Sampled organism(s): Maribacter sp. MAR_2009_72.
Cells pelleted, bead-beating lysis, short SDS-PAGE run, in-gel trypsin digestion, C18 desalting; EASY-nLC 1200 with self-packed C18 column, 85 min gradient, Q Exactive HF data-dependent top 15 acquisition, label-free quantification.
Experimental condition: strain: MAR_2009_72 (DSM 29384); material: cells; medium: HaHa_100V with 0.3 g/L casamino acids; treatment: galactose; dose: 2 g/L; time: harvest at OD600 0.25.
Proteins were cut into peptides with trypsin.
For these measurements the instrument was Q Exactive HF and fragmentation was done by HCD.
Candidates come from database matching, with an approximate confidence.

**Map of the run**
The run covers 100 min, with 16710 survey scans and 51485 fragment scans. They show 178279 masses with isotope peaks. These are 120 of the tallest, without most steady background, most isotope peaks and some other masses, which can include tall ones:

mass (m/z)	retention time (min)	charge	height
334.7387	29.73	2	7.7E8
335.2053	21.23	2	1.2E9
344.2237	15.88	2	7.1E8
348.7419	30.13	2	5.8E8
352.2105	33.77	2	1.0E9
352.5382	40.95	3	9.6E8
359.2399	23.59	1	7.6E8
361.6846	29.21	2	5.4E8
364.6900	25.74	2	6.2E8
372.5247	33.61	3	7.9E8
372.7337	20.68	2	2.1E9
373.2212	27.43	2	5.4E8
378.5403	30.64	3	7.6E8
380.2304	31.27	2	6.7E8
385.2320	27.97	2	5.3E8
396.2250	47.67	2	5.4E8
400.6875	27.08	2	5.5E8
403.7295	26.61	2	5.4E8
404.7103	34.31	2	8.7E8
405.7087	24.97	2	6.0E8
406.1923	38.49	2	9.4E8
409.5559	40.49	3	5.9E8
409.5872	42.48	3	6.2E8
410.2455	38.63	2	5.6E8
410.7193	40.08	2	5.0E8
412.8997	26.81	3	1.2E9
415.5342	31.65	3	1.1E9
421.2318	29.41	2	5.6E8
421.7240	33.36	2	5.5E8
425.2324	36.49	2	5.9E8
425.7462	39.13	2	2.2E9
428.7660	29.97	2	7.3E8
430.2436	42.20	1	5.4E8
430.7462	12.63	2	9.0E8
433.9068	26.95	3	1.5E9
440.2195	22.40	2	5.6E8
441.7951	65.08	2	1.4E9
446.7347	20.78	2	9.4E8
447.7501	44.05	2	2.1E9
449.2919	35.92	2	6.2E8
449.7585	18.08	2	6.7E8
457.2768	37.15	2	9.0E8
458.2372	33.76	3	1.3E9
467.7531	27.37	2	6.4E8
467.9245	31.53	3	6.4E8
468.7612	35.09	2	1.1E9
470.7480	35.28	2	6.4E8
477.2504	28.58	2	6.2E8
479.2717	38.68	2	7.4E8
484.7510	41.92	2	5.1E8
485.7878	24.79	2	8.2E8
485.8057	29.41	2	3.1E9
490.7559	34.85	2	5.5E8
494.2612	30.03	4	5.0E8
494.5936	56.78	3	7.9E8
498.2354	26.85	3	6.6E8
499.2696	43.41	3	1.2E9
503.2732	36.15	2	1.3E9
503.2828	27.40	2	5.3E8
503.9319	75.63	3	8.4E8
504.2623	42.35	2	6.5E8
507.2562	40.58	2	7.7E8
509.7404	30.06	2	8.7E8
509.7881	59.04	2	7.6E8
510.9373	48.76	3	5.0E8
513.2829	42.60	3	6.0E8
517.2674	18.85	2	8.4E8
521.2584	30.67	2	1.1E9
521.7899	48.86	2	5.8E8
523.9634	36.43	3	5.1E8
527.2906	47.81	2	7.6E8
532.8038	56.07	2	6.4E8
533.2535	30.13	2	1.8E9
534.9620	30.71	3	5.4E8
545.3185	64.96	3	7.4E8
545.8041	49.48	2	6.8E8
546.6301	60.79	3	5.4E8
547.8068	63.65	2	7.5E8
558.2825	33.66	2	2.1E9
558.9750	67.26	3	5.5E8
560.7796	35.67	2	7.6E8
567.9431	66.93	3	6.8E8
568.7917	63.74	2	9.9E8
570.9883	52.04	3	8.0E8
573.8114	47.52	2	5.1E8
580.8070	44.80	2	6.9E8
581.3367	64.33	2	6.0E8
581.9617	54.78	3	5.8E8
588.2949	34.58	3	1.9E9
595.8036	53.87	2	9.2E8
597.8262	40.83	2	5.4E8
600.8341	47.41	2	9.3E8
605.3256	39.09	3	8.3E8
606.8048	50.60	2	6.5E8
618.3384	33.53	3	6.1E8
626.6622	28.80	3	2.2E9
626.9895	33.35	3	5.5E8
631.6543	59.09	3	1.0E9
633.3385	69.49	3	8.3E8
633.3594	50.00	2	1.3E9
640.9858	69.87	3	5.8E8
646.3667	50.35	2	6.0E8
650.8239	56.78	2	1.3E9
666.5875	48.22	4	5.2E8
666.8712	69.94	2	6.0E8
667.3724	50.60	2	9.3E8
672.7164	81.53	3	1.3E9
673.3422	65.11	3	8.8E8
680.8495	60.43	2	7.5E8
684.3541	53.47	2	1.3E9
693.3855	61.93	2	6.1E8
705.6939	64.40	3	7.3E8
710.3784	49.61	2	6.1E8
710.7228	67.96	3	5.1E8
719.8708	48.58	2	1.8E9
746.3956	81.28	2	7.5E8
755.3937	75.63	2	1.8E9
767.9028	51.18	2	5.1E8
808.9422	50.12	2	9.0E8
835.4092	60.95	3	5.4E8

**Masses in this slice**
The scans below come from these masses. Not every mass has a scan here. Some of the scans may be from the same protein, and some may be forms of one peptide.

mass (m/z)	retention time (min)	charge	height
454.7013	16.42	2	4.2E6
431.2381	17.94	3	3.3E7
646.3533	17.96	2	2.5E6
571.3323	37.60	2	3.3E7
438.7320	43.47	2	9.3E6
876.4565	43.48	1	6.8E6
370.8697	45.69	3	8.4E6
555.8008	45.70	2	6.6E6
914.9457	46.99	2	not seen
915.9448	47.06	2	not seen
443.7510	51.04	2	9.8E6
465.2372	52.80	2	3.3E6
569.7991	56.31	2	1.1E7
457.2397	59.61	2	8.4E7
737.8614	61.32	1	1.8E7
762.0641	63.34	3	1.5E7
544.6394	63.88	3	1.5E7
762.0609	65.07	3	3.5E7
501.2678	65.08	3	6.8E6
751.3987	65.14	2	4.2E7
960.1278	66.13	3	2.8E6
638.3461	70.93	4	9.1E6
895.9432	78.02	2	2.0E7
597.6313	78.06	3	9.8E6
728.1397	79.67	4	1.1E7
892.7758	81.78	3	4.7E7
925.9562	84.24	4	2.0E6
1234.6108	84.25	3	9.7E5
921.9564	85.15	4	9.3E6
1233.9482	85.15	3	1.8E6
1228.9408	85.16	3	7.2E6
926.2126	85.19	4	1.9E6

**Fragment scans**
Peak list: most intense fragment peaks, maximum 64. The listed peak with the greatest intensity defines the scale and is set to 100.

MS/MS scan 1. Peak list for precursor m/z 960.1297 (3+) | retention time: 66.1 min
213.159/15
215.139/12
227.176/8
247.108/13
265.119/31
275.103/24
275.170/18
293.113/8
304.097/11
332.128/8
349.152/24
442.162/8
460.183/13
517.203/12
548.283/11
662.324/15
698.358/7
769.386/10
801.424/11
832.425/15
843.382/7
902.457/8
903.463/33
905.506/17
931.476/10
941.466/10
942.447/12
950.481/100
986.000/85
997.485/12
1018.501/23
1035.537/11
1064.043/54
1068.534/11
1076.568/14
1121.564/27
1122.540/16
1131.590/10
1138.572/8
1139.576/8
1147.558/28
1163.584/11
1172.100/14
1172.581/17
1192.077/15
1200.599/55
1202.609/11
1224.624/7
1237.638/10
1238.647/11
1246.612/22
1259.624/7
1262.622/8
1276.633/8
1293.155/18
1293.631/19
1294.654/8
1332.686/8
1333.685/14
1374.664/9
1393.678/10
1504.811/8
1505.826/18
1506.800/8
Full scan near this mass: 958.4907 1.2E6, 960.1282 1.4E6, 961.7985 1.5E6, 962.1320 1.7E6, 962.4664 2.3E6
Proposed peptides:
- EYGQGTN[Deamidated]GVAPSDRLEALDAGINSWGAK as its M+1 isotope | 0.90
Peak assignments:
* 275.170 = y(3)
* 548.283 = y(5)
* 662.324 = y(6)
* 832.425 = y(8)
* 903.463 = y(9)
* 1018.501 = y(10)
* 1131.590 = y(11)
* 1202.609 = y(12)
* 950.481 = y(18)++
* 986.000 = y(19)++
* 1035.537 = y(20)++
* 1064.043 = y(21)++
* 1121.564 = y(22)++
* 1172.100 = y(23)++
* 1200.599 = y(24)++
* 1293.155 = y(26)++
* 1374.664 = y(27)++
* 293.113 = b(2)
* 941.466 = y(18)-H2O++
* 1163.584 = y(23)-NH3++
* 1192.077 = y(24)-NH3++
* 275.103 = b(2)-H2O
* 332.128 = b(3)-H2O
* 460.183 = b(4)-H2O
* 517.203 = b(5)-H2O
* 265.119 = a(2)
* 349.152 = int(YGQ)

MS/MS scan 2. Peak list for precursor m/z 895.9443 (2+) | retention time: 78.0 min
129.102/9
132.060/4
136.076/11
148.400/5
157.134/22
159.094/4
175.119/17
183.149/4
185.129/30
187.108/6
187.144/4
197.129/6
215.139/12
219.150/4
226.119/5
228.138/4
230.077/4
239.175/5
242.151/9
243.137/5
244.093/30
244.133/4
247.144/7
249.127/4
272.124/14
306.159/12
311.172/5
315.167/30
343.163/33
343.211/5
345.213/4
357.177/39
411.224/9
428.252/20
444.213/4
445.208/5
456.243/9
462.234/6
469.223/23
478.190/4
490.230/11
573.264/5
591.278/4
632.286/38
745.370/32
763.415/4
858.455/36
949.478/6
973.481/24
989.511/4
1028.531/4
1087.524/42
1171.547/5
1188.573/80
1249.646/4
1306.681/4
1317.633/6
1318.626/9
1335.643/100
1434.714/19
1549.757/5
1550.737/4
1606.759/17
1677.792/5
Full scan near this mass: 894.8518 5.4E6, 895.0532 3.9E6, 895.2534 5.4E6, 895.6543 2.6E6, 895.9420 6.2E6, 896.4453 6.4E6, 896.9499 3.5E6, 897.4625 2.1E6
Proposed peptides:
- IAGDVFTNDIIYYMR | 0.99
Source protein: Cell shape-determining protein MreB (mreB, A0A1H4JYW7, Maribacter dokdonensis)
Peak assignments:
* 175.119 = y(1)
* 306.159 = y(2)
* 469.223 = y(3)
* 632.286 = y(4)
* 745.370 = y(5)
* 858.455 = y(6)
* 973.481 = y(7)
* 1087.524 = y(8)
* 1188.573 = y(9)
* 1335.643 = y(10)
* 1434.714 = y(11)
* 1606.759 = y(13)
* 1677.792 = y(14)
* 185.129 = b(2)
* 242.151 = b(3)
* 357.177 = b(4)
* 456.243 = b(5)
* 1171.547 = y(9)-NH3
* 1317.633 = y(10)-H2O
* 1318.626 = y(10)-NH3
* 157.134 = a(2)
* 428.252 = a(5)
* 219.150 = int(VF-CO)
* 230.077 = int(ND)
* 244.093 = int(AGD)
* 247.144 = int(VF)
* 272.124 = int(GDV)
* 343.163 = int(NDI)
* 462.234 = int(VFTN)
* 478.190 = int(FTND)
* 136.076 = Y immonium

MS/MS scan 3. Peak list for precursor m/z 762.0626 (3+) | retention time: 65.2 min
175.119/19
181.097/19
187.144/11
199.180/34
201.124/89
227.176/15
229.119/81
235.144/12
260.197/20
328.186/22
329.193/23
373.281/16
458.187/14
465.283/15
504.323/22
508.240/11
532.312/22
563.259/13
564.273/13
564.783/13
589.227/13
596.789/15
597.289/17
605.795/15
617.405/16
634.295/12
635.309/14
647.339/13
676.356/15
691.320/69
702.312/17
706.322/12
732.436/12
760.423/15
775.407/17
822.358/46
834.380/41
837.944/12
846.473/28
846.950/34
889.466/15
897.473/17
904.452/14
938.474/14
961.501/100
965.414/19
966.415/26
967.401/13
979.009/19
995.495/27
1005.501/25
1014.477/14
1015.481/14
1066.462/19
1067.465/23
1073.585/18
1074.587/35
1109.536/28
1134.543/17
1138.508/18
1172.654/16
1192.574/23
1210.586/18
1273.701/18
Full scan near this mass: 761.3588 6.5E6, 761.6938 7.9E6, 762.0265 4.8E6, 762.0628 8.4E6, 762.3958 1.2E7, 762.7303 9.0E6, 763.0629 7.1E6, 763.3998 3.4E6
Proposed peptides:
- DLVYTPNAHTVAIELDGGASLK | 0.99
Peak assignments:
* 260.197 = y(2)
* 532.312 = y(6)
* 647.339 = y(7)
* 760.423 = y(8)
* 889.466 = y(9)
* 1073.585 = y(11)
* 1172.654 = y(12)
* 1273.701 = y(13)
* 846.950 = y(17)++
* 897.473 = y(18)++
* 979.009 = y(19)++
* 229.119 = b(2)
* 328.186 = b(3)
* 837.944 = y(17)-H2O++
* 201.124 = a(2)

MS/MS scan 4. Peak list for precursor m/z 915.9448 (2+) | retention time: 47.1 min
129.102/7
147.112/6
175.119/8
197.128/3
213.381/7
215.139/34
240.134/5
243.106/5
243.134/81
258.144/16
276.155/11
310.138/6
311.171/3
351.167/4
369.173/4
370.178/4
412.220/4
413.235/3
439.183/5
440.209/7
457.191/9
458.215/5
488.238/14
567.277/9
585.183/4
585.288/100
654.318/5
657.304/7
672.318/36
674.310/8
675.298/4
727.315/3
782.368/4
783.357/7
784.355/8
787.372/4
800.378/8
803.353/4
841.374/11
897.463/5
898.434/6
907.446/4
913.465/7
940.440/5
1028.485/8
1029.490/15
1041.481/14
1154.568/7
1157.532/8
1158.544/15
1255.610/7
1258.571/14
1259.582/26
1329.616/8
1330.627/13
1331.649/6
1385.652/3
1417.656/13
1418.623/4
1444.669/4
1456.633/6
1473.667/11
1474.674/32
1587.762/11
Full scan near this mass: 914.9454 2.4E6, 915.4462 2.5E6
Proposed peptides:
- IEIGSATEDLQSPPDEK as its M+2 isotope | 0.99
Source protein: Cell shape-determining protein MreB (mreB, A0A1H4JYW7, Maribacter dokdonensis)
Peak assignments:
* 147.112 = y(1)
* 276.155 = y(2)
* 488.238 = y(4)
* 585.288 = y(5)
* 672.318 = y(6)
* 800.378 = y(7)
* 913.465 = y(8)
* 1028.485 = y(9)
* 1157.532 = y(10)
* 1258.571 = y(11)
* 1329.616 = y(12)
* 1473.667 = y(14)
* 243.134 = b(2)
* 413.235 = b(4)
* 129.102 = y(1)-H2O
* 258.144 = y(2)-H2O
* 567.277 = y(5)-H2O
* 654.318 = y(6)-H2O
* 782.368 = y(7)-H2O
* 783.357 = y(7)-NH3
* 1456.633 = y(14)-NH3
* 215.139 = a(2)
* 310.138 = int(PPD)
* 439.183 = int(PPDE)
* 784.355 = y(7)-NH3 M+1
* 1029.490 = y(9) M+1
* 1158.544 = y(10) M+1
* 1259.582 = y(11) M+1
* 1330.627 = y(12) M+1
* 1474.674 = y(14) M+1

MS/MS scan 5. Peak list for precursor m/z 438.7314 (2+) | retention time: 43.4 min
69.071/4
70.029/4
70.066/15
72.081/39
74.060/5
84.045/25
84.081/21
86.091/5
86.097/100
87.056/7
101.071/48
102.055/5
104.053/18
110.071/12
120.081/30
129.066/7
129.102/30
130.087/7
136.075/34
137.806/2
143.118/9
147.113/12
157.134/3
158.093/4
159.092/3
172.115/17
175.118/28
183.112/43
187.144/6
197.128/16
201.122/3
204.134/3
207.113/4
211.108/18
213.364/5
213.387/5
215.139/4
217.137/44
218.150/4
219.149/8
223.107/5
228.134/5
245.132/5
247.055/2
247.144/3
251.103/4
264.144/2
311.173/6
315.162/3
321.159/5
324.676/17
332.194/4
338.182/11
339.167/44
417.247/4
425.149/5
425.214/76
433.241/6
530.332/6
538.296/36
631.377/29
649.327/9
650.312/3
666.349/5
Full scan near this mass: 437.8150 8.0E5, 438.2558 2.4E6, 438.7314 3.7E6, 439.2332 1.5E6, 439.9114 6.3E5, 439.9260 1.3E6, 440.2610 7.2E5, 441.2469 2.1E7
Proposed peptides:
- [Gln->pyro-Glu]-QVQISYR | 0.99
Source protein: Cell shape-determining protein MreB (mreB, A0A1H4JYW7, Maribacter dokdonensis)
Peak assignments:
* 175.118 = y(1)
* 338.182 = y(2)
* 425.214 = y(3)
* 538.296 = y(4)
* 666.349 = y(5)
* 211.108 = b(2)
* 339.167 = b(3)
* 158.093 = y(1)-NH3
* 649.327 = y(5)-NH3
* 324.676 = y(5)-H2O++
* 321.159 = b(3)-H2O
* 84.045 = a(1)
* 183.112 = a(2)
* 311.173 = a(3)
* 201.122 = int(IS)
* 223.107 = int(SY-CO)
* 228.134 = int(VQ)
* 251.103 = int(SY)
* 72.081 = V immonium
* 86.097 = L/I immonium
* 101.071 = Q immonium
* 136.075 = Y immonium

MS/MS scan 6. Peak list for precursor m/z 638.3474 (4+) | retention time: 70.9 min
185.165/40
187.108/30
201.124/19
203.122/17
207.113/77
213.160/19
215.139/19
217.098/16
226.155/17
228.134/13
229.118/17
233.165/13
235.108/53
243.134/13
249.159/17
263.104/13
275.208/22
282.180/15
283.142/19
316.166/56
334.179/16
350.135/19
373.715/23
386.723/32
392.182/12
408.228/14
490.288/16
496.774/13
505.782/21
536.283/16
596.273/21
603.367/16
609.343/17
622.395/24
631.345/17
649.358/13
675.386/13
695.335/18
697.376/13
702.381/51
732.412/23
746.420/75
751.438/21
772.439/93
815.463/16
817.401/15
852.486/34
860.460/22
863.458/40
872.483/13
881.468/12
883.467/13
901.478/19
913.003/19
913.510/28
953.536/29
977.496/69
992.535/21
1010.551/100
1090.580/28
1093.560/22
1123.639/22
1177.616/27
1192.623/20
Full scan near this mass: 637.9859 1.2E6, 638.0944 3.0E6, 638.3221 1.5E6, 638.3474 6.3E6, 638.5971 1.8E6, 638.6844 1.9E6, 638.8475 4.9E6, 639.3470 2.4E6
Proposed peptides: none found
Seems to contain ions of: YADFVVVEENPLQNFK [z=3] - b(2) 235.108, b(3) 350.135, y(4) 536.283, b(5) 596.273, b(6) 695.335, y(6) 746.420, y(7) 860.460

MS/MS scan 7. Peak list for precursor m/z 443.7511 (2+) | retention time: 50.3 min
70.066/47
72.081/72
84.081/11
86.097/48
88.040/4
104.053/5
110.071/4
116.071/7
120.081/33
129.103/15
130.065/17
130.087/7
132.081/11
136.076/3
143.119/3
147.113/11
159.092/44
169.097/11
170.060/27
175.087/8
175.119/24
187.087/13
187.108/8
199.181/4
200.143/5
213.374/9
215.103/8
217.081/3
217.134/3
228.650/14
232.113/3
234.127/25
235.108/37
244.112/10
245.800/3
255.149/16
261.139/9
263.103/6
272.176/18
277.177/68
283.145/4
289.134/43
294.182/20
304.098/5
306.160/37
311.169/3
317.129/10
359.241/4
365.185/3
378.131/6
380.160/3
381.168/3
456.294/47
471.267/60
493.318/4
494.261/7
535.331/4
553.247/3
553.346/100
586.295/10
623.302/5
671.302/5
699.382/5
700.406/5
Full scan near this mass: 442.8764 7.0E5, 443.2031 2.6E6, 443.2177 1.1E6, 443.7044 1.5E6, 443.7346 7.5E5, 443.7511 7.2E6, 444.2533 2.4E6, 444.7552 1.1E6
Proposed peptides:
- WFPPALR | 0.99
Source protein: Cell shape-determining protein MreB (mreB, A0A1H4JYW7, Maribacter dokdonensis)
Peak assignments:
* 175.119 = y(1)
* 359.241 = y(3)
* 456.294 = y(4)
* 228.650 = y(4)++
* 553.346 = y(5)
* 277.177 = y(5)++
* 700.406 = y(6)
* 306.160 = a(2)
* 169.097 = int(PA)
* 70.066 = P immonium
* 86.097 = L/I immonium
* 120.081 = F immonium
* 159.092 = W immonium

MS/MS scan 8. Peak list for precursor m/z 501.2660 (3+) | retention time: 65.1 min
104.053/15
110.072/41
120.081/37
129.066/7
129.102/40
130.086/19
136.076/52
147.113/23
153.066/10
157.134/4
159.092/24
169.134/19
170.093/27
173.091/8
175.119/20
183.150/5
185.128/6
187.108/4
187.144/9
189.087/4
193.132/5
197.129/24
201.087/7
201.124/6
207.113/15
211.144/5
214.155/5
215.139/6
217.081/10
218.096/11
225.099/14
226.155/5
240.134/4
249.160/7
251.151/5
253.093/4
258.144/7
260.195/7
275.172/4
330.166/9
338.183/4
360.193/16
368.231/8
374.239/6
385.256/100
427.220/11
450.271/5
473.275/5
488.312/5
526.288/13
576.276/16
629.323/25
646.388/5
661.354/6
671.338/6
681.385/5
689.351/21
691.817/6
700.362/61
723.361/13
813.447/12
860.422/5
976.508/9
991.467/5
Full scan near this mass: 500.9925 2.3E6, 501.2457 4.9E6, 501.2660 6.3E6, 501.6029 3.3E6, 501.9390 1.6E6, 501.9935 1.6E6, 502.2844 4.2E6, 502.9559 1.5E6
Proposed peptides:
- TDLPVYIAEDPLR | 0.99
Source protein: Cell shape-determining protein MreB (mreB, A0A1H4JYW7, Maribacter dokdonensis)
Peak assignments:
* 175.119 = y(1)
* 385.256 = y(3)
* 193.132 = y(3)++
* 629.323 = y(5)
* 700.362 = y(6)
* 813.447 = y(7)
* 976.508 = y(8)
* 217.081 = b(2)
* 330.166 = b(3)
* 427.220 = b(4)
* 526.288 = b(5)
* 689.351 = b(6)
* 368.231 = y(3)-NH3
* 671.338 = b(6)-H2O
* 189.087 = a(2)
* 661.354 = a(6)
* 157.134 = int(IA-CO)
* 169.134 = int(PV-CO)
* 173.091 = int(AE-CO)
* 183.150 = int(LP-CO)
* 185.128 = int(IA)
* 197.129 = int(PV)
* 201.087 = int(AE)
* 211.144 = int(LP)
* 360.193 = int(PVY)
* 473.275 = int(LPVY)
* 136.076 = Y immonium

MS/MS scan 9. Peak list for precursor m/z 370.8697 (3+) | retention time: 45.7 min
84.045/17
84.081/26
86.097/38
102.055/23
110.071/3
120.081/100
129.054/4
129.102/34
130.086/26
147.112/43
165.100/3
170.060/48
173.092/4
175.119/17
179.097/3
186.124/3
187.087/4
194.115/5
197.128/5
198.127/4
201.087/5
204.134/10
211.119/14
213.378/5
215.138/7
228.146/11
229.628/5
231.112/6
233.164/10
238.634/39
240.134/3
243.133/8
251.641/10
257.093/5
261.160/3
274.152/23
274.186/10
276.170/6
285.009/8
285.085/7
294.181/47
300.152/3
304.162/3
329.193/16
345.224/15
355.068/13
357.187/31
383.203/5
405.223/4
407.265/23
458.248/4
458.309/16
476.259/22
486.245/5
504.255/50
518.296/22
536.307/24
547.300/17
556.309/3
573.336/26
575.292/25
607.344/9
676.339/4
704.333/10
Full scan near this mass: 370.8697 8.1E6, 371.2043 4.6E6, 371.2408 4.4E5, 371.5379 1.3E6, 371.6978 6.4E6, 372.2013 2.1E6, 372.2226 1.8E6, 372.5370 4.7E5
Proposed peptides:
- AREFAELFK | 0.99
Peak assignments:
* 147.112 = y(1)
* 294.181 = y(2)
* 407.265 = y(3)
* 204.134 = y(3)++
* 536.307 = y(4)
* 607.344 = y(5)
* 228.146 = b(2)
* 357.187 = b(3)
* 179.097 = b(3)++
* 504.255 = b(4)
* 575.292 = b(5)
* 704.333 = b(6)
* 129.102 = y(1)-H2O
* 130.086 = y(1)-NH3
* 276.170 = y(2)-H2O
* 518.296 = y(4)-H2O
* 211.119 = b(2)-NH3
* 486.245 = b(4)-H2O
* 329.193 = a(3)
* 476.259 = a(4)
* 547.300 = a(5)
* 676.339 = a(6)
* 173.092 = int(AE-CO)
* 201.087 = int(AE)
* 215.138 = int(EL-CO)
* 233.164 = int(LF-CO)
* 243.133 = int(EL)
* 261.160 = int(LF)
* 84.045 = E-H2O immonium
* 84.081 = K-NH3 immonium
* 86.097 = L/I immonium
* 102.055 = E immonium
* 120.081 = F immonium

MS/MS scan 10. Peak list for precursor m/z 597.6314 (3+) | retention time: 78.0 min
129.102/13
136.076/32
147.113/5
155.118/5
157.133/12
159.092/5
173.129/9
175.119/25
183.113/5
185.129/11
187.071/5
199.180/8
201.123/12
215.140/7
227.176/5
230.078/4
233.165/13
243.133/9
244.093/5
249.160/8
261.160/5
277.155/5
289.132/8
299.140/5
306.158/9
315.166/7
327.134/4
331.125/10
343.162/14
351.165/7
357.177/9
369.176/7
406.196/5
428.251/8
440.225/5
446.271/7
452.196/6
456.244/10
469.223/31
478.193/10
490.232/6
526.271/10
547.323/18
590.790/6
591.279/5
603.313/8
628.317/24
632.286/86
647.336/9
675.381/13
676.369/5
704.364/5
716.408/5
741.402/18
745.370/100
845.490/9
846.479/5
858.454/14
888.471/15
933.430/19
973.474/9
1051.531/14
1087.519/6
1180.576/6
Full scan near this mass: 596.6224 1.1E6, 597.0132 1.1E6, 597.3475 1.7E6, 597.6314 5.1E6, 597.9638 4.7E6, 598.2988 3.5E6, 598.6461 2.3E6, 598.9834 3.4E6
Same neutral mass as scan 2, in a different charge state and at about the same time. Shared peaks include scan 2's y(1), y(2), y(3), y(4), y(5), y(6), y(7) and y(8).
Proposed peptides:
- IAGDVFTNDIIYYMR | 0.99
Source protein: Cell shape-determining protein MreB (mreB, A0A1H4JYW7, Maribacter dokdonensis)
Peak assignments:
* 175.119 = y(1)
* 306.158 = y(2)
* 469.223 = y(3)
* 632.286 = y(4)
* 745.370 = y(5)
* 858.454 = y(6)
* 973.474 = y(7)
* 1087.519 = y(8)
* 185.129 = b(2)
* 357.177 = b(4)
* 456.244 = b(5)
* 603.313 = b(6)
* 704.364 = b(7)
* 933.430 = b(9)
* 289.132 = y(2)-NH3
* 452.196 = y(3)-NH3
* 157.133 = a(2)
* 428.251 = a(5)
* 676.369 = a(7)
* 199.180 = int(II-CO)
* 227.176 = int(II)
* 230.078 = int(ND)
* 244.093 = int(AGD)
* 249.160 = int(IY-CO)
* 277.155 = int(IY)
* 299.140 = int(YY-CO)
* 327.134 = int(YY)
* 331.125 = int(TND)
* 343.162 = int(NDI)
* 478.193 = int(FTND)
* 136.076 = Y immonium
Apparently also in the isolation window: EGLSILEYFISTHGAR [z=3] - b(2) 187.071, y(6) 628.317, y(7) 741.402, y(8) 888.471, y(9) 1051.531, y(10) 1180.576

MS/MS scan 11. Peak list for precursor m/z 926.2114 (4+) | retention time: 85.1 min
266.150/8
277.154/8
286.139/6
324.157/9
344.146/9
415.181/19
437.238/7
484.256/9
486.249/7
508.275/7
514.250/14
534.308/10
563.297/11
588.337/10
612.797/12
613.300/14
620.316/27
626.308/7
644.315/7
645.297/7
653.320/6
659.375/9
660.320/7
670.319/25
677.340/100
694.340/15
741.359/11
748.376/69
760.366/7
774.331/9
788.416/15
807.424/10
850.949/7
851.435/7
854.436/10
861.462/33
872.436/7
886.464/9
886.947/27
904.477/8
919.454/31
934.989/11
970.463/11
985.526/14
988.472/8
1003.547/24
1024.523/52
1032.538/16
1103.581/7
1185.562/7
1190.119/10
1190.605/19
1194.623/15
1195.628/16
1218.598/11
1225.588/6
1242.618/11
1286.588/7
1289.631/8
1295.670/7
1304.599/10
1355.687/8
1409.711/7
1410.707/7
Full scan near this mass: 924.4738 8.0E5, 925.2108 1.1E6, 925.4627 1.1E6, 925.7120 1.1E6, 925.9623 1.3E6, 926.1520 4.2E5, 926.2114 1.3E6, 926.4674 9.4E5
Proposed peptides:
- VEDAVMETLSQTP[Oxidation]PELAADIYNTGIYLAGGGSMLR as its M+3 isotope | 0.45
- VEDAVMETLSQTPP[Oxidation]ELAADIYNTGIYLAGGGSMLR as its M+3 isotope | 0.45
Source protein: Cell shape-determining protein MreB (mreB, A0A1H4JYW7, Maribacter dokdonensis)
Peak assignments for the first candidate:
* 563.297 = y(5)
* 620.316 = y(6)
* 677.340 = y(7)
* 748.376 = y(8)
* 861.462 = y(9)
* 1024.523 = y(10)
* 1194.623 = y(12)
* 1295.670 = y(13)
* 1409.711 = y(14)
* 344.146 = b(3)
* 415.181 = b(4)
* 514.250 = b(5)
* 645.297 = b(6)
* 774.331 = b(7)
* 988.472 = b(9)
* 1304.599 = b(12)
* 660.320 = y(7)-NH3
* 970.463 = b(9)-H2O
* 1286.588 = b(12)-H2O
* 277.154 = int(IY)
* 286.139 = int(DAV)
* 1195.628 = y(12) M+1
* 1410.707 = y(14) M+1

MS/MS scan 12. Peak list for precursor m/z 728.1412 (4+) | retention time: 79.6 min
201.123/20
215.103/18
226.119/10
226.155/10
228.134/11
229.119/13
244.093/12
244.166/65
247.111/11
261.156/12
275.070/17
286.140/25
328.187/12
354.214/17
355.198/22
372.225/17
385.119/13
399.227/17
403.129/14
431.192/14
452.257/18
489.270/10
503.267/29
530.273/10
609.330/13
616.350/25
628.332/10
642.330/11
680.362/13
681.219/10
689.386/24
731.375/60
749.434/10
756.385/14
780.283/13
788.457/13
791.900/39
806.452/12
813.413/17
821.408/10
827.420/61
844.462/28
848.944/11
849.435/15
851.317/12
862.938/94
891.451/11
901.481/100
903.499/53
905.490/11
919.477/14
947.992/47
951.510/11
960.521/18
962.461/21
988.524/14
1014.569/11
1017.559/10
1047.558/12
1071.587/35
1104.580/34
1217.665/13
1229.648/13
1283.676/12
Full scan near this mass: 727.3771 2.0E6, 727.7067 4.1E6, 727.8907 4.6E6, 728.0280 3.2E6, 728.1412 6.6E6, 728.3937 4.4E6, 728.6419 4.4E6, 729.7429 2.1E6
Proposed peptides:
- VN[Deamidated]GKEVYLIHEPMAAAIGIGLDIMQPK as its M+1 isotope | 0.90
Source protein: Cell shape-determining protein MreB (mreB, A0A1H4JYW7, Maribacter dokdonensis)
Peak assignments:
* 244.166 = y(2)
* 372.225 = y(3)
* 503.267 = y(4)
* 616.350 = y(5)
* 731.375 = y(6)
* 844.462 = y(7)
* 901.481 = y(8)
* 1014.569 = y(9)
* 1071.587 = y(10)
* 215.103 = b(2)
* 628.332 = b(6)
* 1017.559 = b(9)
* 1283.676 = b(11)
* 642.330 = b(11)++
* 756.385 = b(13)++
* 791.900 = b(14)++
* 827.420 = b(15)++
* 862.938 = b(16)++
* 919.477 = b(17)++
* 947.992 = b(18)++
* 226.155 = y(2)-H2O
* 354.214 = y(3)-H2O
* 355.198 = y(3)-NH3
* 201.123 = int(EV-CO)
* 226.119 = int(QP)
* 228.134 = int(GIG)
* 229.119 = int(EV)
* 286.140 = int(GLD)
* 399.227 = int(IGLD)

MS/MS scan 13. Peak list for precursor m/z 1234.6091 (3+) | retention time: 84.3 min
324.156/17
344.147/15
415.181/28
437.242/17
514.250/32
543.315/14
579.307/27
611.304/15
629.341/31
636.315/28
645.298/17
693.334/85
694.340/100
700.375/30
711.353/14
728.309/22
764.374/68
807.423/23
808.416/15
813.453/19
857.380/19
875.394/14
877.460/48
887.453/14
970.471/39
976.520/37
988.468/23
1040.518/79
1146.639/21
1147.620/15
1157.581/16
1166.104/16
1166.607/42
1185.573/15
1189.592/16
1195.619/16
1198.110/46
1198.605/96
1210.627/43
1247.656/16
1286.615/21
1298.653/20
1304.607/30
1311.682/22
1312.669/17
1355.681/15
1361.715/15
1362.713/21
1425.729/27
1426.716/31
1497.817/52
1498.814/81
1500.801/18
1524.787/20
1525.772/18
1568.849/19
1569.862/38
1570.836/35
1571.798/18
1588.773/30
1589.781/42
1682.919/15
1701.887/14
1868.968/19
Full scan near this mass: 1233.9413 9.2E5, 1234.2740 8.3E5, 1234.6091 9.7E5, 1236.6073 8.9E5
Proposed peptides:
- VEDAVMETLSQTPPELAADIYNTGIYLAGGGSM[Oxidation]LR as its M+3 isotope | 0.98
Source protein: Cell shape-determining protein MreB (mreB, A0A1H4JYW7, Maribacter dokdonensis)
Peak assignments:
* 636.315 = y(6)
* 693.334 = y(7)
* 764.374 = y(8)
* 877.460 = y(9)
* 1040.518 = y(10)
* 1210.627 = y(12)
* 1311.682 = y(13)
* 1425.729 = y(14)
* 1588.773 = y(15)
* 1701.887 = y(16)
* 1198.110 = y(23)++
* 1312.669 = y(25)++
* 344.147 = b(3)
* 415.181 = b(4)
* 514.250 = b(5)
* 645.298 = b(6)
* 875.394 = b(8)
* 988.468 = b(9)
* 1304.607 = b(12)
* 629.341 = y(7)-CH4SO
* 700.375 = y(8)-CH4SO
* 976.520 = y(10)-CH4SO
* 1361.715 = y(14)-CH4SO
* 1524.787 = y(15)-CH4SO
* 1166.104 = y(23)-CH4SO++
* 1189.592 = y(23)-NH3++
* 857.380 = b(8)-H2O
* 970.471 = b(9)-H2O
* 1286.615 = b(12)-H2O
* 324.156 = int(PPE)
* 437.242 = int(PPEL)
* 694.340 = y(7) M+1
* 1166.607 = y(23)-CH4SO++ M+1
* 1198.605 = y(23)++ M+1
* 1362.713 = y(14)-CH4SO M+1
* 1589.781 = y(15) M+1

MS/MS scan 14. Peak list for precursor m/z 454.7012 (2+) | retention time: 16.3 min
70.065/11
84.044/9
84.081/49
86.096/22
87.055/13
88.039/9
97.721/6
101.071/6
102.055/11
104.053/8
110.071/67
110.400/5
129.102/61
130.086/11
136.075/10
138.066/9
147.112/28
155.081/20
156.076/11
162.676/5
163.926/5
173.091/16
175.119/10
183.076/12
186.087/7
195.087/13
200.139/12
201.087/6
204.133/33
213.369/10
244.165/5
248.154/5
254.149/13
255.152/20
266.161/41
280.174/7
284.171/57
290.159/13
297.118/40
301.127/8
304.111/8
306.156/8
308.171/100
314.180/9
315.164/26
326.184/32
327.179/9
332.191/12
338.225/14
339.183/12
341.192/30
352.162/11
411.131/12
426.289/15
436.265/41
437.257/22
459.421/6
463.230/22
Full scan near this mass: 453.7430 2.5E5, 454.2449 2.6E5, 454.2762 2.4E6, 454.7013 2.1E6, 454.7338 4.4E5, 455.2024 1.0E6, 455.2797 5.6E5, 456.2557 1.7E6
Proposed peptides:
- EANMMQGK | 0.99
Source protein: Cell shape-determining protein MreB (mreB, A0A1H4JYW7, Maribacter dokdonensis)
Peak assignments:
* 147.112 = y(1)
* 204.133 = y(2)
* 332.191 = y(3)
* 463.230 = y(4)
* 201.087 = b(2)
* 129.102 = y(1)-H2O
* 130.086 = y(1)-NH3
* 314.180 = y(3)-H2O
* 315.164 = y(3)-NH3
* 183.076 = b(2)-H2O
* 297.118 = b(3)-H2O
* 102.055 = a(1)
* 173.091 = a(2)
* 84.044 = E-H2O immonium
* 84.081 = K-NH3 immonium
* 87.055 = N immonium
* 101.071 = Q immonium
* 104.053 = M immonium

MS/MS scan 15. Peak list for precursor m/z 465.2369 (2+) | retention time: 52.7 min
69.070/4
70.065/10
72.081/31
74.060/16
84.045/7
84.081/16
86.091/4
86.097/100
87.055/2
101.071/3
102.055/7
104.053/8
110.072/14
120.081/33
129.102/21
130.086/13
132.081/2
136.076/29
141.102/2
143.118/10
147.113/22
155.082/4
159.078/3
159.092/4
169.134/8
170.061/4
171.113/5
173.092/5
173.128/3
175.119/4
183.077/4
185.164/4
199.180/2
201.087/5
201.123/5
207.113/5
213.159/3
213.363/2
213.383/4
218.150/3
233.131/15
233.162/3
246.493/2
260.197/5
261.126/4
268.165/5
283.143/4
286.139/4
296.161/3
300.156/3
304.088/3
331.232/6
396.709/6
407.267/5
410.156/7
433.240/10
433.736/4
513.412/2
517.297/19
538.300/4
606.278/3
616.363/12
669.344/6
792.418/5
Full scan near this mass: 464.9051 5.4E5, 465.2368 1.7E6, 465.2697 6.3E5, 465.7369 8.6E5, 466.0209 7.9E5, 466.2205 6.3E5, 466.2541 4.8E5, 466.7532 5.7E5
Proposed peptides:
- M[Oxidation]LMMFIK | 0.99
Source protein: Cell shape-determining protein MreB (mreB, A0A1H4JYW7, Maribacter dokdonensis)
Peak assignments:
* 147.113 = y(1)
* 260.197 = y(2)
* 407.267 = y(3)
* 538.300 = y(4)
* 669.344 = y(5)
* 261.126 = b(2)
* 129.102 = y(1)-H2O
* 130.086 = y(1)-NH3
* 606.278 = b(5)-CH4SO
* 233.131 = a(2)
* 433.240 = parent-CH4SO++
* 410.156 = int(MMF)
* 84.081 = K-NH3 immonium
* 86.097 = L/I immonium
* 104.053 = M immonium
* 120.081 = F immonium

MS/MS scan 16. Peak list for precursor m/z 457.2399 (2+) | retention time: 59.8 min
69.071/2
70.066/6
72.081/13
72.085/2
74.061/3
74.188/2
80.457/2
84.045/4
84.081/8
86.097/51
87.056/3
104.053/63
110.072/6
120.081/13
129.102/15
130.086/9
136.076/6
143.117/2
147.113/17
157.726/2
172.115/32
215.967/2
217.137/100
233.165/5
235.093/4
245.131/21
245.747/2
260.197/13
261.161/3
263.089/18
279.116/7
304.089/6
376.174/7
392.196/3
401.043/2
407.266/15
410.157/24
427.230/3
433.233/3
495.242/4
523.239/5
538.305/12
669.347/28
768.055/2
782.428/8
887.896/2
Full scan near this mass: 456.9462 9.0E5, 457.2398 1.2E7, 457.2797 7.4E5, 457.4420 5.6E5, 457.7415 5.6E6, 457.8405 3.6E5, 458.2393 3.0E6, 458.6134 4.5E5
Compared with scan 15, this peptide measures about 15.99 Da lighter. Recurring here: that scan's y(1), y(2), y(3), y(4) and y(5). Moved by the same mass: that scan's b(2) to 245.131.
Proposed peptides:
- MLMMFIK | 0.99
Source protein: Cell shape-determining protein MreB (mreB, A0A1H4JYW7, Maribacter dokdonensis)
Peak assignments:
* 147.113 = y(1)
* 260.197 = y(2)
* 407.266 = y(3)
* 538.305 = y(4)
* 669.347 = y(5)
* 782.428 = y(6)
* 245.131 = b(2)
* 376.174 = b(3)
* 129.102 = y(1)-H2O
* 130.086 = y(1)-NH3
* 217.137 = a(2)
* 233.165 = int(FI-CO)
* 235.093 = int(MM-CO)
* 261.161 = int(FI)
* 263.089 = int(MM)
* 279.116 = int(MF)
* 410.157 = int(MMF)
* 523.239 = int(LMMF)
* 84.081 = K-NH3 immonium
* 86.097 = L/I immonium
* 104.053 = M immonium
* 120.081 = F immonium

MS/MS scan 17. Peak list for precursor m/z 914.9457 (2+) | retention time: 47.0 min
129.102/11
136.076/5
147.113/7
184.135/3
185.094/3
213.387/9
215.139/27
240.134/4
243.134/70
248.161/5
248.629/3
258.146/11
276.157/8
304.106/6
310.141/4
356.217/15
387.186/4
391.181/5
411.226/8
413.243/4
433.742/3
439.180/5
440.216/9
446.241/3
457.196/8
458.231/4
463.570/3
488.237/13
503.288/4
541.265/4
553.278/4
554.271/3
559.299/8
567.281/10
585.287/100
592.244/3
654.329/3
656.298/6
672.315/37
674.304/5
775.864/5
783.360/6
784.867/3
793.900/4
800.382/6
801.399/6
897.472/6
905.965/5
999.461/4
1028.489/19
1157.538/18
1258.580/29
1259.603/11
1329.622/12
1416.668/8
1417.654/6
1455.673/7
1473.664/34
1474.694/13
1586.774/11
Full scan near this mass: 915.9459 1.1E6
Proposed peptides:
- IEIGSATEDLQSPPDEK | 0.99
Source protein: Cell shape-determining protein MreB (mreB, A0A1H4JYW7, Maribacter dokdonensis)
Peak assignments:
* 147.113 = y(1)
* 276.157 = y(2)
* 391.181 = y(3)
* 488.237 = y(4)
* 585.287 = y(5)
* 672.315 = y(6)
* 800.382 = y(7)
* 1028.489 = y(9)
* 1157.538 = y(10)
* 1258.580 = y(11)
* 1329.622 = y(12)
* 1416.668 = y(13)
* 1473.664 = y(14)
* 1586.774 = y(15)
* 243.134 = b(2)
* 356.217 = b(3)
* 413.243 = b(4)
* 801.399 = b(8)
* 129.102 = y(1)-H2O
* 258.146 = y(2)-H2O
* 567.281 = y(5)-H2O
* 783.360 = y(7)-NH3
* 656.298 = y(12)-H2O++
* 1455.673 = y(14)-H2O
* 784.867 = y(15)-H2O++
* 215.139 = a(2)
* 185.094 = int(SP)
* 310.141 = int(PPD)
* 387.186 = int(EIGS)
* 439.180 = int(PPDE)

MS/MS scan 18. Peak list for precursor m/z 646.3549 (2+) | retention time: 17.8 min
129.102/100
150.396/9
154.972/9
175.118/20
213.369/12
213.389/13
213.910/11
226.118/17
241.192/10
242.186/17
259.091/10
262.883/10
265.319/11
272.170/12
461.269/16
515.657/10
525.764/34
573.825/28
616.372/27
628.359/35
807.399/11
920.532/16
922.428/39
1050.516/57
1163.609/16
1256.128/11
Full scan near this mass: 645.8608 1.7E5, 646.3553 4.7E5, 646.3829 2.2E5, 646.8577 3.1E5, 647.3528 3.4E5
Proposed peptides:
- KIKDDSVAYPR | 0.99
Peak assignments:
* 175.118 = y(1)
* 272.170 = y(2)
* 807.399 = y(7)
* 922.428 = y(8)
* 1050.516 = y(9)
* 525.764 = y(9)++
* 1163.609 = y(10)
* 242.186 = b(2)

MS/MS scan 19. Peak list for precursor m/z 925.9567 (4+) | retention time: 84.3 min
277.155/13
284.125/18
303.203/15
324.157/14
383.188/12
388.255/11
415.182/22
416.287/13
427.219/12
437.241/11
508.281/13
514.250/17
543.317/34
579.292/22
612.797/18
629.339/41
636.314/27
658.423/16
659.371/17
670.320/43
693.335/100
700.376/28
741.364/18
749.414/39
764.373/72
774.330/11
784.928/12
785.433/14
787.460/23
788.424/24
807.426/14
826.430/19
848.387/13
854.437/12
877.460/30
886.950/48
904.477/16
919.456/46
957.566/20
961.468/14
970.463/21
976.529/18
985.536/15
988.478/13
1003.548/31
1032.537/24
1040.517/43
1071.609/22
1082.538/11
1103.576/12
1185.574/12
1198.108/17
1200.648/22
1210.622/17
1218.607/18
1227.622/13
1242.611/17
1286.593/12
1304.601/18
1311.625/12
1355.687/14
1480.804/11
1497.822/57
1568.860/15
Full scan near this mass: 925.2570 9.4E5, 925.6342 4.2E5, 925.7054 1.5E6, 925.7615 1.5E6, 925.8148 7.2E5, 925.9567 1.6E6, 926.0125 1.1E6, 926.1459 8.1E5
Proposed peptides:
- VEDAVMETLSQTPPELAADIYNTGIYLAGGGSM[Oxidation]LR as its M+2 isotope | 0.90
Source protein: Cell shape-determining protein MreB (mreB, A0A1H4JYW7, Maribacter dokdonensis)
Peak assignments:
* 579.292 = y(5)
* 636.314 = y(6)
* 693.335 = y(7)
* 764.373 = y(8)
* 877.460 = y(9)
* 1040.517 = y(10)
* 1210.622 = y(12)
* 1198.108 = y(23)++
* 415.182 = b(4)
* 514.250 = b(5)
* 774.330 = b(7)
* 988.478 = b(9)
* 1304.601 = b(12)
* 629.339 = y(7)-CH4SO
* 700.376 = y(8)-CH4SO
* 970.463 = b(9)-H2O
* 1286.593 = b(12)-H2O
* 324.157 = int(PPE)
* 437.241 = int(PPEL)
* 508.281 = int(PPELA)

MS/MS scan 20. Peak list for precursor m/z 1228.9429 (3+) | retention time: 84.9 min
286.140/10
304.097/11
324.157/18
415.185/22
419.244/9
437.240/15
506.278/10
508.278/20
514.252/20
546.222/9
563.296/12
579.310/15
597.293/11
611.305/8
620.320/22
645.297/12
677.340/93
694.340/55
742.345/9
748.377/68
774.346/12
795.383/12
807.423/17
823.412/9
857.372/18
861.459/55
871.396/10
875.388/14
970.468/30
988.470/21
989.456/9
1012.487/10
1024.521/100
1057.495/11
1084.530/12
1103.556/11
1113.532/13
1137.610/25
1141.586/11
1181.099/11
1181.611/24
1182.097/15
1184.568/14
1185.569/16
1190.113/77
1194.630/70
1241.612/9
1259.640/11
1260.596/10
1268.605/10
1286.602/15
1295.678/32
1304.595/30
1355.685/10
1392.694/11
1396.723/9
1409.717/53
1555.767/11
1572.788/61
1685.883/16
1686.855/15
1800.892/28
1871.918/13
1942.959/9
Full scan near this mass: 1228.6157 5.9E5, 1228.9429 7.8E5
Proposed peptides:
- VEDAVMETLSQTPPELAADIYNTGIYLAGGGSMLR as its M+2 isotope | 0.99
Source protein: Cell shape-determining protein MreB (mreB, A0A1H4JYW7, Maribacter dokdonensis)
Peak assignments:
* 419.244 = y(3)
* 506.278 = y(4)
* 563.296 = y(5)
* 620.320 = y(6)
* 677.340 = y(7)
* 748.377 = y(8)
* 861.459 = y(9)
* 1024.521 = y(10)
* 1137.610 = y(11)
* 1194.630 = y(12)
* 1295.678 = y(13)
* 1409.717 = y(14)
* 1572.788 = y(15)
* 1685.883 = y(16)
* 1800.892 = y(17)
* 1871.918 = y(18)
* 1942.959 = y(19)
* 1141.586 = y(22)++
* 1190.113 = y(23)++
* 415.185 = b(4)
* 514.252 = b(5)
* 645.297 = b(6)
* 774.346 = b(7)
* 875.388 = b(8)
* 988.470 = b(9)
* 1304.595 = b(12)
* 1392.694 = y(14)-NH3
* 1555.767 = y(15)-NH3
* 1084.530 = y(21)-NH3++
* 1181.099 = y(23)-H2O++
* 1181.611 = y(23)-NH3++
* 857.372 = b(8)-H2O
* 970.468 = b(9)-H2O
* 1057.495 = b(10)-H2O
* 1185.569 = b(11)-H2O
* 1286.602 = b(12)-H2O
* 286.140 = int(DAV)
* 324.157 = int(PPE)
* 437.240 = int(PPEL)
* 508.278 = int(PPELA)
* 579.310 = int(PPELAA)

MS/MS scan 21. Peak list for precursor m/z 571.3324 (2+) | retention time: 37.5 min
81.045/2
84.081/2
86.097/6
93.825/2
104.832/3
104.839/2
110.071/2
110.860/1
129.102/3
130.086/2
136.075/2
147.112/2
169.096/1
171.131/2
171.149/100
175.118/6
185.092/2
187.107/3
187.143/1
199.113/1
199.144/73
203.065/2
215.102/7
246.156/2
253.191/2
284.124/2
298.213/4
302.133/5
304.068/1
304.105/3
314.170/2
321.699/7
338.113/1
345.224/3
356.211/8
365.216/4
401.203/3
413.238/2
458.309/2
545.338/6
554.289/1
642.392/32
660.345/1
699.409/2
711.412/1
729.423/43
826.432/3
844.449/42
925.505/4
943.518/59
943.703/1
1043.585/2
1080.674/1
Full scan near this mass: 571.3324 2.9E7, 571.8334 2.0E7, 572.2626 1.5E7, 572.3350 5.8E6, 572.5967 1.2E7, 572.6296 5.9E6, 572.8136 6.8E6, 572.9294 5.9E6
Proposed peptides:
- VVVDSPSIVAR | 0.99
Source protein: Cell shape-determining protein MreB (mreB, A0A1H4JYW7, Maribacter dokdonensis)
Peak assignments:
* 175.118 = y(1)
* 246.156 = y(2)
* 345.224 = y(3)
* 458.309 = y(4)
* 545.338 = y(5)
* 642.392 = y(6)
* 321.699 = y(6)++
* 729.423 = y(7)
* 365.216 = y(7)++
* 844.449 = y(8)
* 943.518 = y(9)
* 199.144 = b(2)
* 298.213 = b(3)
* 413.238 = b(4)
* 711.412 = y(7)-H2O
* 356.211 = y(7)-H2O++
* 826.432 = y(8)-H2O
* 925.505 = y(9)-H2O
* 171.149 = a(2)
* 185.092 = int(SP)
* 187.107 = int(VD-CO)
* 203.065 = int(DS)
* 215.102 = int(VD)
* 284.124 = int(VDS-H2O)
* 302.133 = int(VDS)
* 314.170 = int(VVD)
* 401.203 = int(VVDS)
* 86.097 = L/I immonium

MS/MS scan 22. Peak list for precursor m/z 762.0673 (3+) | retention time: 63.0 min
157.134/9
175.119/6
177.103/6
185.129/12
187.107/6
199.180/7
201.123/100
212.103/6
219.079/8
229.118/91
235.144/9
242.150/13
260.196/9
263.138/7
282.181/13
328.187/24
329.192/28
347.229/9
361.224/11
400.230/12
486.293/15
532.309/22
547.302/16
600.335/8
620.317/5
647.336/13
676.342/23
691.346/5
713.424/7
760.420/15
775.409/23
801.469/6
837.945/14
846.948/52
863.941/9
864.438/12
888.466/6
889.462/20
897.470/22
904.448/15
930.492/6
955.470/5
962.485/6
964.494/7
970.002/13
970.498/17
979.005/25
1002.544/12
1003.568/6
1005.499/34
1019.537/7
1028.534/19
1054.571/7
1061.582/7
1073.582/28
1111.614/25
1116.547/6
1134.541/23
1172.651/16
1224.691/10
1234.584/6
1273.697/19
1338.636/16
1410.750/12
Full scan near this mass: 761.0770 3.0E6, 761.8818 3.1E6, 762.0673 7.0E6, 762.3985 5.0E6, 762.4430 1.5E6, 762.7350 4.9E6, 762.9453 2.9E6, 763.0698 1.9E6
Same precursor as scan 3, but 2 min earlier. Recurring here: that scan's y(8), y(9), y(11), y(12), y(13), y(17)++, y(18)++ and y(19)++.
Proposed peptides:
- DLVYTPNAHTVAIELDGGASLK | 0.99
Peak assignments:
* 260.196 = y(2)
* 347.229 = y(3)
* 532.309 = y(6)
* 647.336 = y(7)
* 760.420 = y(8)
* 889.462 = y(9)
* 1002.544 = y(10)
* 1073.582 = y(11)
* 1172.651 = y(12)
* 1273.697 = y(13)
* 1410.750 = y(14)
* 846.948 = y(17)++
* 897.470 = y(18)++
* 979.005 = y(19)++
* 1028.534 = y(20)++
* 229.118 = b(2)
* 328.187 = b(3)
* 837.945 = y(17)-H2O++
* 888.466 = y(18)-H2O++
* 970.002 = y(19)-H2O++
* 970.498 = y(19)-NH3++
* 1019.537 = y(20)-H2O++
* 201.123 = a(2)
* 157.134 = int(AI-CO)
* 185.129 = int(AI)
* 212.103 = int(PN)
* 235.144 = int(VY-CO)
* 263.138 = int(VY)
* 620.317 = int(PNAHTV)
Apparently also in the isolation window: VSLLGNNLLNPEIK [z=2] - b(2) 187.107, y(4) 486.293, y(5) 600.335, y(10) 1111.614, y(11) 1224.691

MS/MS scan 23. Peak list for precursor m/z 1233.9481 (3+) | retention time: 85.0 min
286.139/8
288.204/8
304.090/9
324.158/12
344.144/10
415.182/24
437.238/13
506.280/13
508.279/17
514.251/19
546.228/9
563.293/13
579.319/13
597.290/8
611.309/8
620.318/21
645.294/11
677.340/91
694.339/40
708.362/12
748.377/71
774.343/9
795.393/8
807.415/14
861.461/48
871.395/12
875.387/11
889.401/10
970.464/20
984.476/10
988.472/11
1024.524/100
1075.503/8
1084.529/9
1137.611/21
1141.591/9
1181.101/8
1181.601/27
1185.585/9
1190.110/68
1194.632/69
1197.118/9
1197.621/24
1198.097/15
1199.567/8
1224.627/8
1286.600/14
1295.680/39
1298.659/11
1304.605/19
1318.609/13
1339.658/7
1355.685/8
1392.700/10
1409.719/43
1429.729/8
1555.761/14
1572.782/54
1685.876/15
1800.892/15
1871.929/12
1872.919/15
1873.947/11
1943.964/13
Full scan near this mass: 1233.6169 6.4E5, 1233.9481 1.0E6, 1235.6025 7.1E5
Proposed peptides:
- VEDAVMETLSQTP[Oxidation]PELAADIYNTGIYLAGGGSMLR as its M+1 isotope | 0.60
- VEDAVMETLSQTPP[Oxidation]ELAADIYNTGIYLAGGGSMLR as its M+1 isotope | 0.25
Source protein: Cell shape-determining protein MreB (mreB, A0A1H4JYW7, Maribacter dokdonensis)
Peak assignments for the first candidate:
* 288.204 = y(2)
* 506.280 = y(4)
* 563.293 = y(5)
* 620.318 = y(6)
* 677.340 = y(7)
* 748.377 = y(8)
* 861.461 = y(9)
* 1024.524 = y(10)
* 1137.611 = y(11)
* 1194.632 = y(12)
* 1295.680 = y(13)
* 1409.719 = y(14)
* 1572.782 = y(15)
* 1685.876 = y(16)
* 1800.892 = y(17)
* 1871.929 = y(18)
* 1141.591 = y(22)++
* 1198.097 = y(23)++
* 344.144 = b(3)
* 415.182 = b(4)
* 514.251 = b(5)
* 645.294 = b(6)
* 774.343 = b(7)
* 875.387 = b(8)
* 988.472 = b(9)
* 1075.503 = b(10)
* 1304.605 = b(12)
* 1392.700 = y(14)-NH3
* 1555.761 = y(15)-NH3
* 1084.529 = y(21)-NH3++
* 970.464 = b(9)-H2O
* 1286.600 = b(12)-H2O
* 286.139 = int(DAV)
* 597.290 = int(PELAAD)
* 1872.919 = y(18) M+1

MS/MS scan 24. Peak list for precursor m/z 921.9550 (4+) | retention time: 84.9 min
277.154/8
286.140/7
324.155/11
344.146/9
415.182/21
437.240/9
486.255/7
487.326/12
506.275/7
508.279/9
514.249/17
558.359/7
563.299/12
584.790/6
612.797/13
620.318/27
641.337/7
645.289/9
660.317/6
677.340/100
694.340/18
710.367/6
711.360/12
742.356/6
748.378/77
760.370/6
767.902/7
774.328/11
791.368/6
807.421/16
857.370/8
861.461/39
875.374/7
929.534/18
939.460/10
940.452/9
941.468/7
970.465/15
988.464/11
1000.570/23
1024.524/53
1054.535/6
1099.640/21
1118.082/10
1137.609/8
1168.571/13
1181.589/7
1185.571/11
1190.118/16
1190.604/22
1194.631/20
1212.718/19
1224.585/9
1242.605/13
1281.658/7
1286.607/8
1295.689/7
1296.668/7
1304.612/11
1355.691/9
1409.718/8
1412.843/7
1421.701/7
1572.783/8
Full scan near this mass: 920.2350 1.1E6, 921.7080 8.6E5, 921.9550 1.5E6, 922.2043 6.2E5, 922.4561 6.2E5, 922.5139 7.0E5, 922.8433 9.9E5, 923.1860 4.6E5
Proposed peptides:
- VEDAVMETLSQTPPELAADIYNTGIYLAGGGSMLR as its M+2 isotope | 0.98
Source protein: Cell shape-determining protein MreB (mreB, A0A1H4JYW7, Maribacter dokdonensis)
Peak assignments:
* 506.275 = y(4)
* 563.299 = y(5)
* 620.318 = y(6)
* 677.340 = y(7)
* 748.378 = y(8)
* 861.461 = y(9)
* 1024.524 = y(10)
* 1137.609 = y(11)
* 1194.631 = y(12)
* 1295.689 = y(13)
* 1409.718 = y(14)
* 1572.783 = y(15)
* 344.146 = b(3)
* 415.182 = b(4)
* 514.249 = b(5)
* 645.289 = b(6)
* 774.328 = b(7)
* 875.374 = b(8)
* 988.464 = b(9)
* 1304.612 = b(12)
* 660.317 = y(7)-NH3
* 1181.589 = y(23)-NH3++
* 857.370 = b(8)-H2O
* 486.255 = a(5)
* 277.154 = int(IY)
* 286.140 = int(DAV)
* 324.155 = int(PPE)
* 437.240 = int(PPEL)
* 508.279 = int(PPELA)

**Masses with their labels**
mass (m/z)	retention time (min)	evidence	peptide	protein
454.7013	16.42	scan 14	EANMMQGK	mreB
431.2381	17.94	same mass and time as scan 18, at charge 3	KIKDDSVAYPR	-
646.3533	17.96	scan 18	KIKDDSVAYPR	-
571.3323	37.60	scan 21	VVVDSPSIVAR	mreB
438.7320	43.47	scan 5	[Gln->pyro-Glu]-QVQISYR	mreB
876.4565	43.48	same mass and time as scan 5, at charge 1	[Gln->pyro-Glu]-QVQISYR	mreB
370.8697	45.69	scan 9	AREFAELFK	-
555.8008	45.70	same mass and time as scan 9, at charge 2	AREFAELFK	-
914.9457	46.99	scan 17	IEIGSATEDLQSPPDEK	mreB
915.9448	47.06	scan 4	IEIGSATEDLQSPPDEK as its M+2 isotope	mreB
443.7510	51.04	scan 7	WFPPALR	mreB
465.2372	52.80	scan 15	M[Oxidation]LMMFIK	mreB
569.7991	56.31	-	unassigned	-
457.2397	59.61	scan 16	MLMMFIK	mreB
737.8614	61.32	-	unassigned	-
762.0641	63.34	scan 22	DLVYTPNAHTVAIELDGGASLK	-
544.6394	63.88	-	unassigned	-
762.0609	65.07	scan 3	DLVYTPNAHTVAIELDGGASLK	-
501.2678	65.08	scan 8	TDLPVYIAEDPLR	mreB
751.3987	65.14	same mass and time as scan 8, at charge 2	TDLPVYIAEDPLR	mreB
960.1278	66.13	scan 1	EYGQGTN[Deamidated]GVAPSDRLEALDAGINSWGAK as its M+1 isotope	-
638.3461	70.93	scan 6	unassigned	-
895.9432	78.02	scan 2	IAGDVFTNDIIYYMR	mreB
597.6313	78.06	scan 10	IAGDVFTNDIIYYMR	mreB
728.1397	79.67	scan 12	VN[Deamidated]GKEVYLIHEPMAAAIGIGLDIMQPK as its M+1 isotope	mreB
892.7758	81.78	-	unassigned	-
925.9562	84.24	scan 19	VEDAVMETLSQTPPELAADIYNTGIYLAGGGSM[Oxidation]LR as its M+2 isotope	mreB
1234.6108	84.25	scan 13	VEDAVMETLSQTPPELAADIYNTGIYLAGGGSM[Oxidation]LR as its M+3 isotope	mreB
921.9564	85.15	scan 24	VEDAVMETLSQTPPELAADIYNTGIYLAGGGSMLR as its M+2 isotope	mreB
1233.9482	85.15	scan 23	VEDAVMETLSQTP[Oxidation]PELAADIYNTGIYLAGGGSMLR as its M+1 isotope (site uncertain)	mreB
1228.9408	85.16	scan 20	VEDAVMETLSQTPPELAADIYNTGIYLAGGGSMLR as its M+2 isotope	mreB
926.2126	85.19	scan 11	VEDAVMETLSQTP[Oxidation]PELAADIYNTGIYLAGGGSMLR as its M+3 isotope (site uncertain)	mreB

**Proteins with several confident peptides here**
- Scans 2, 4, 5, 7, 8, 10, 11, 12, 13, 14, 15, 16, 17, 19, 20, 21, 23 and 24: 10 peptides of Cell shape-determining protein MreB (mreB, A0A1H4JYW7, Maribacter dokdonensis). These scans cover residues 28-38, 51-58, 83-89, 98-104, 128-154, 184-198, 215-231, 245-251, 264-298 and 308-320 of its 342 residues.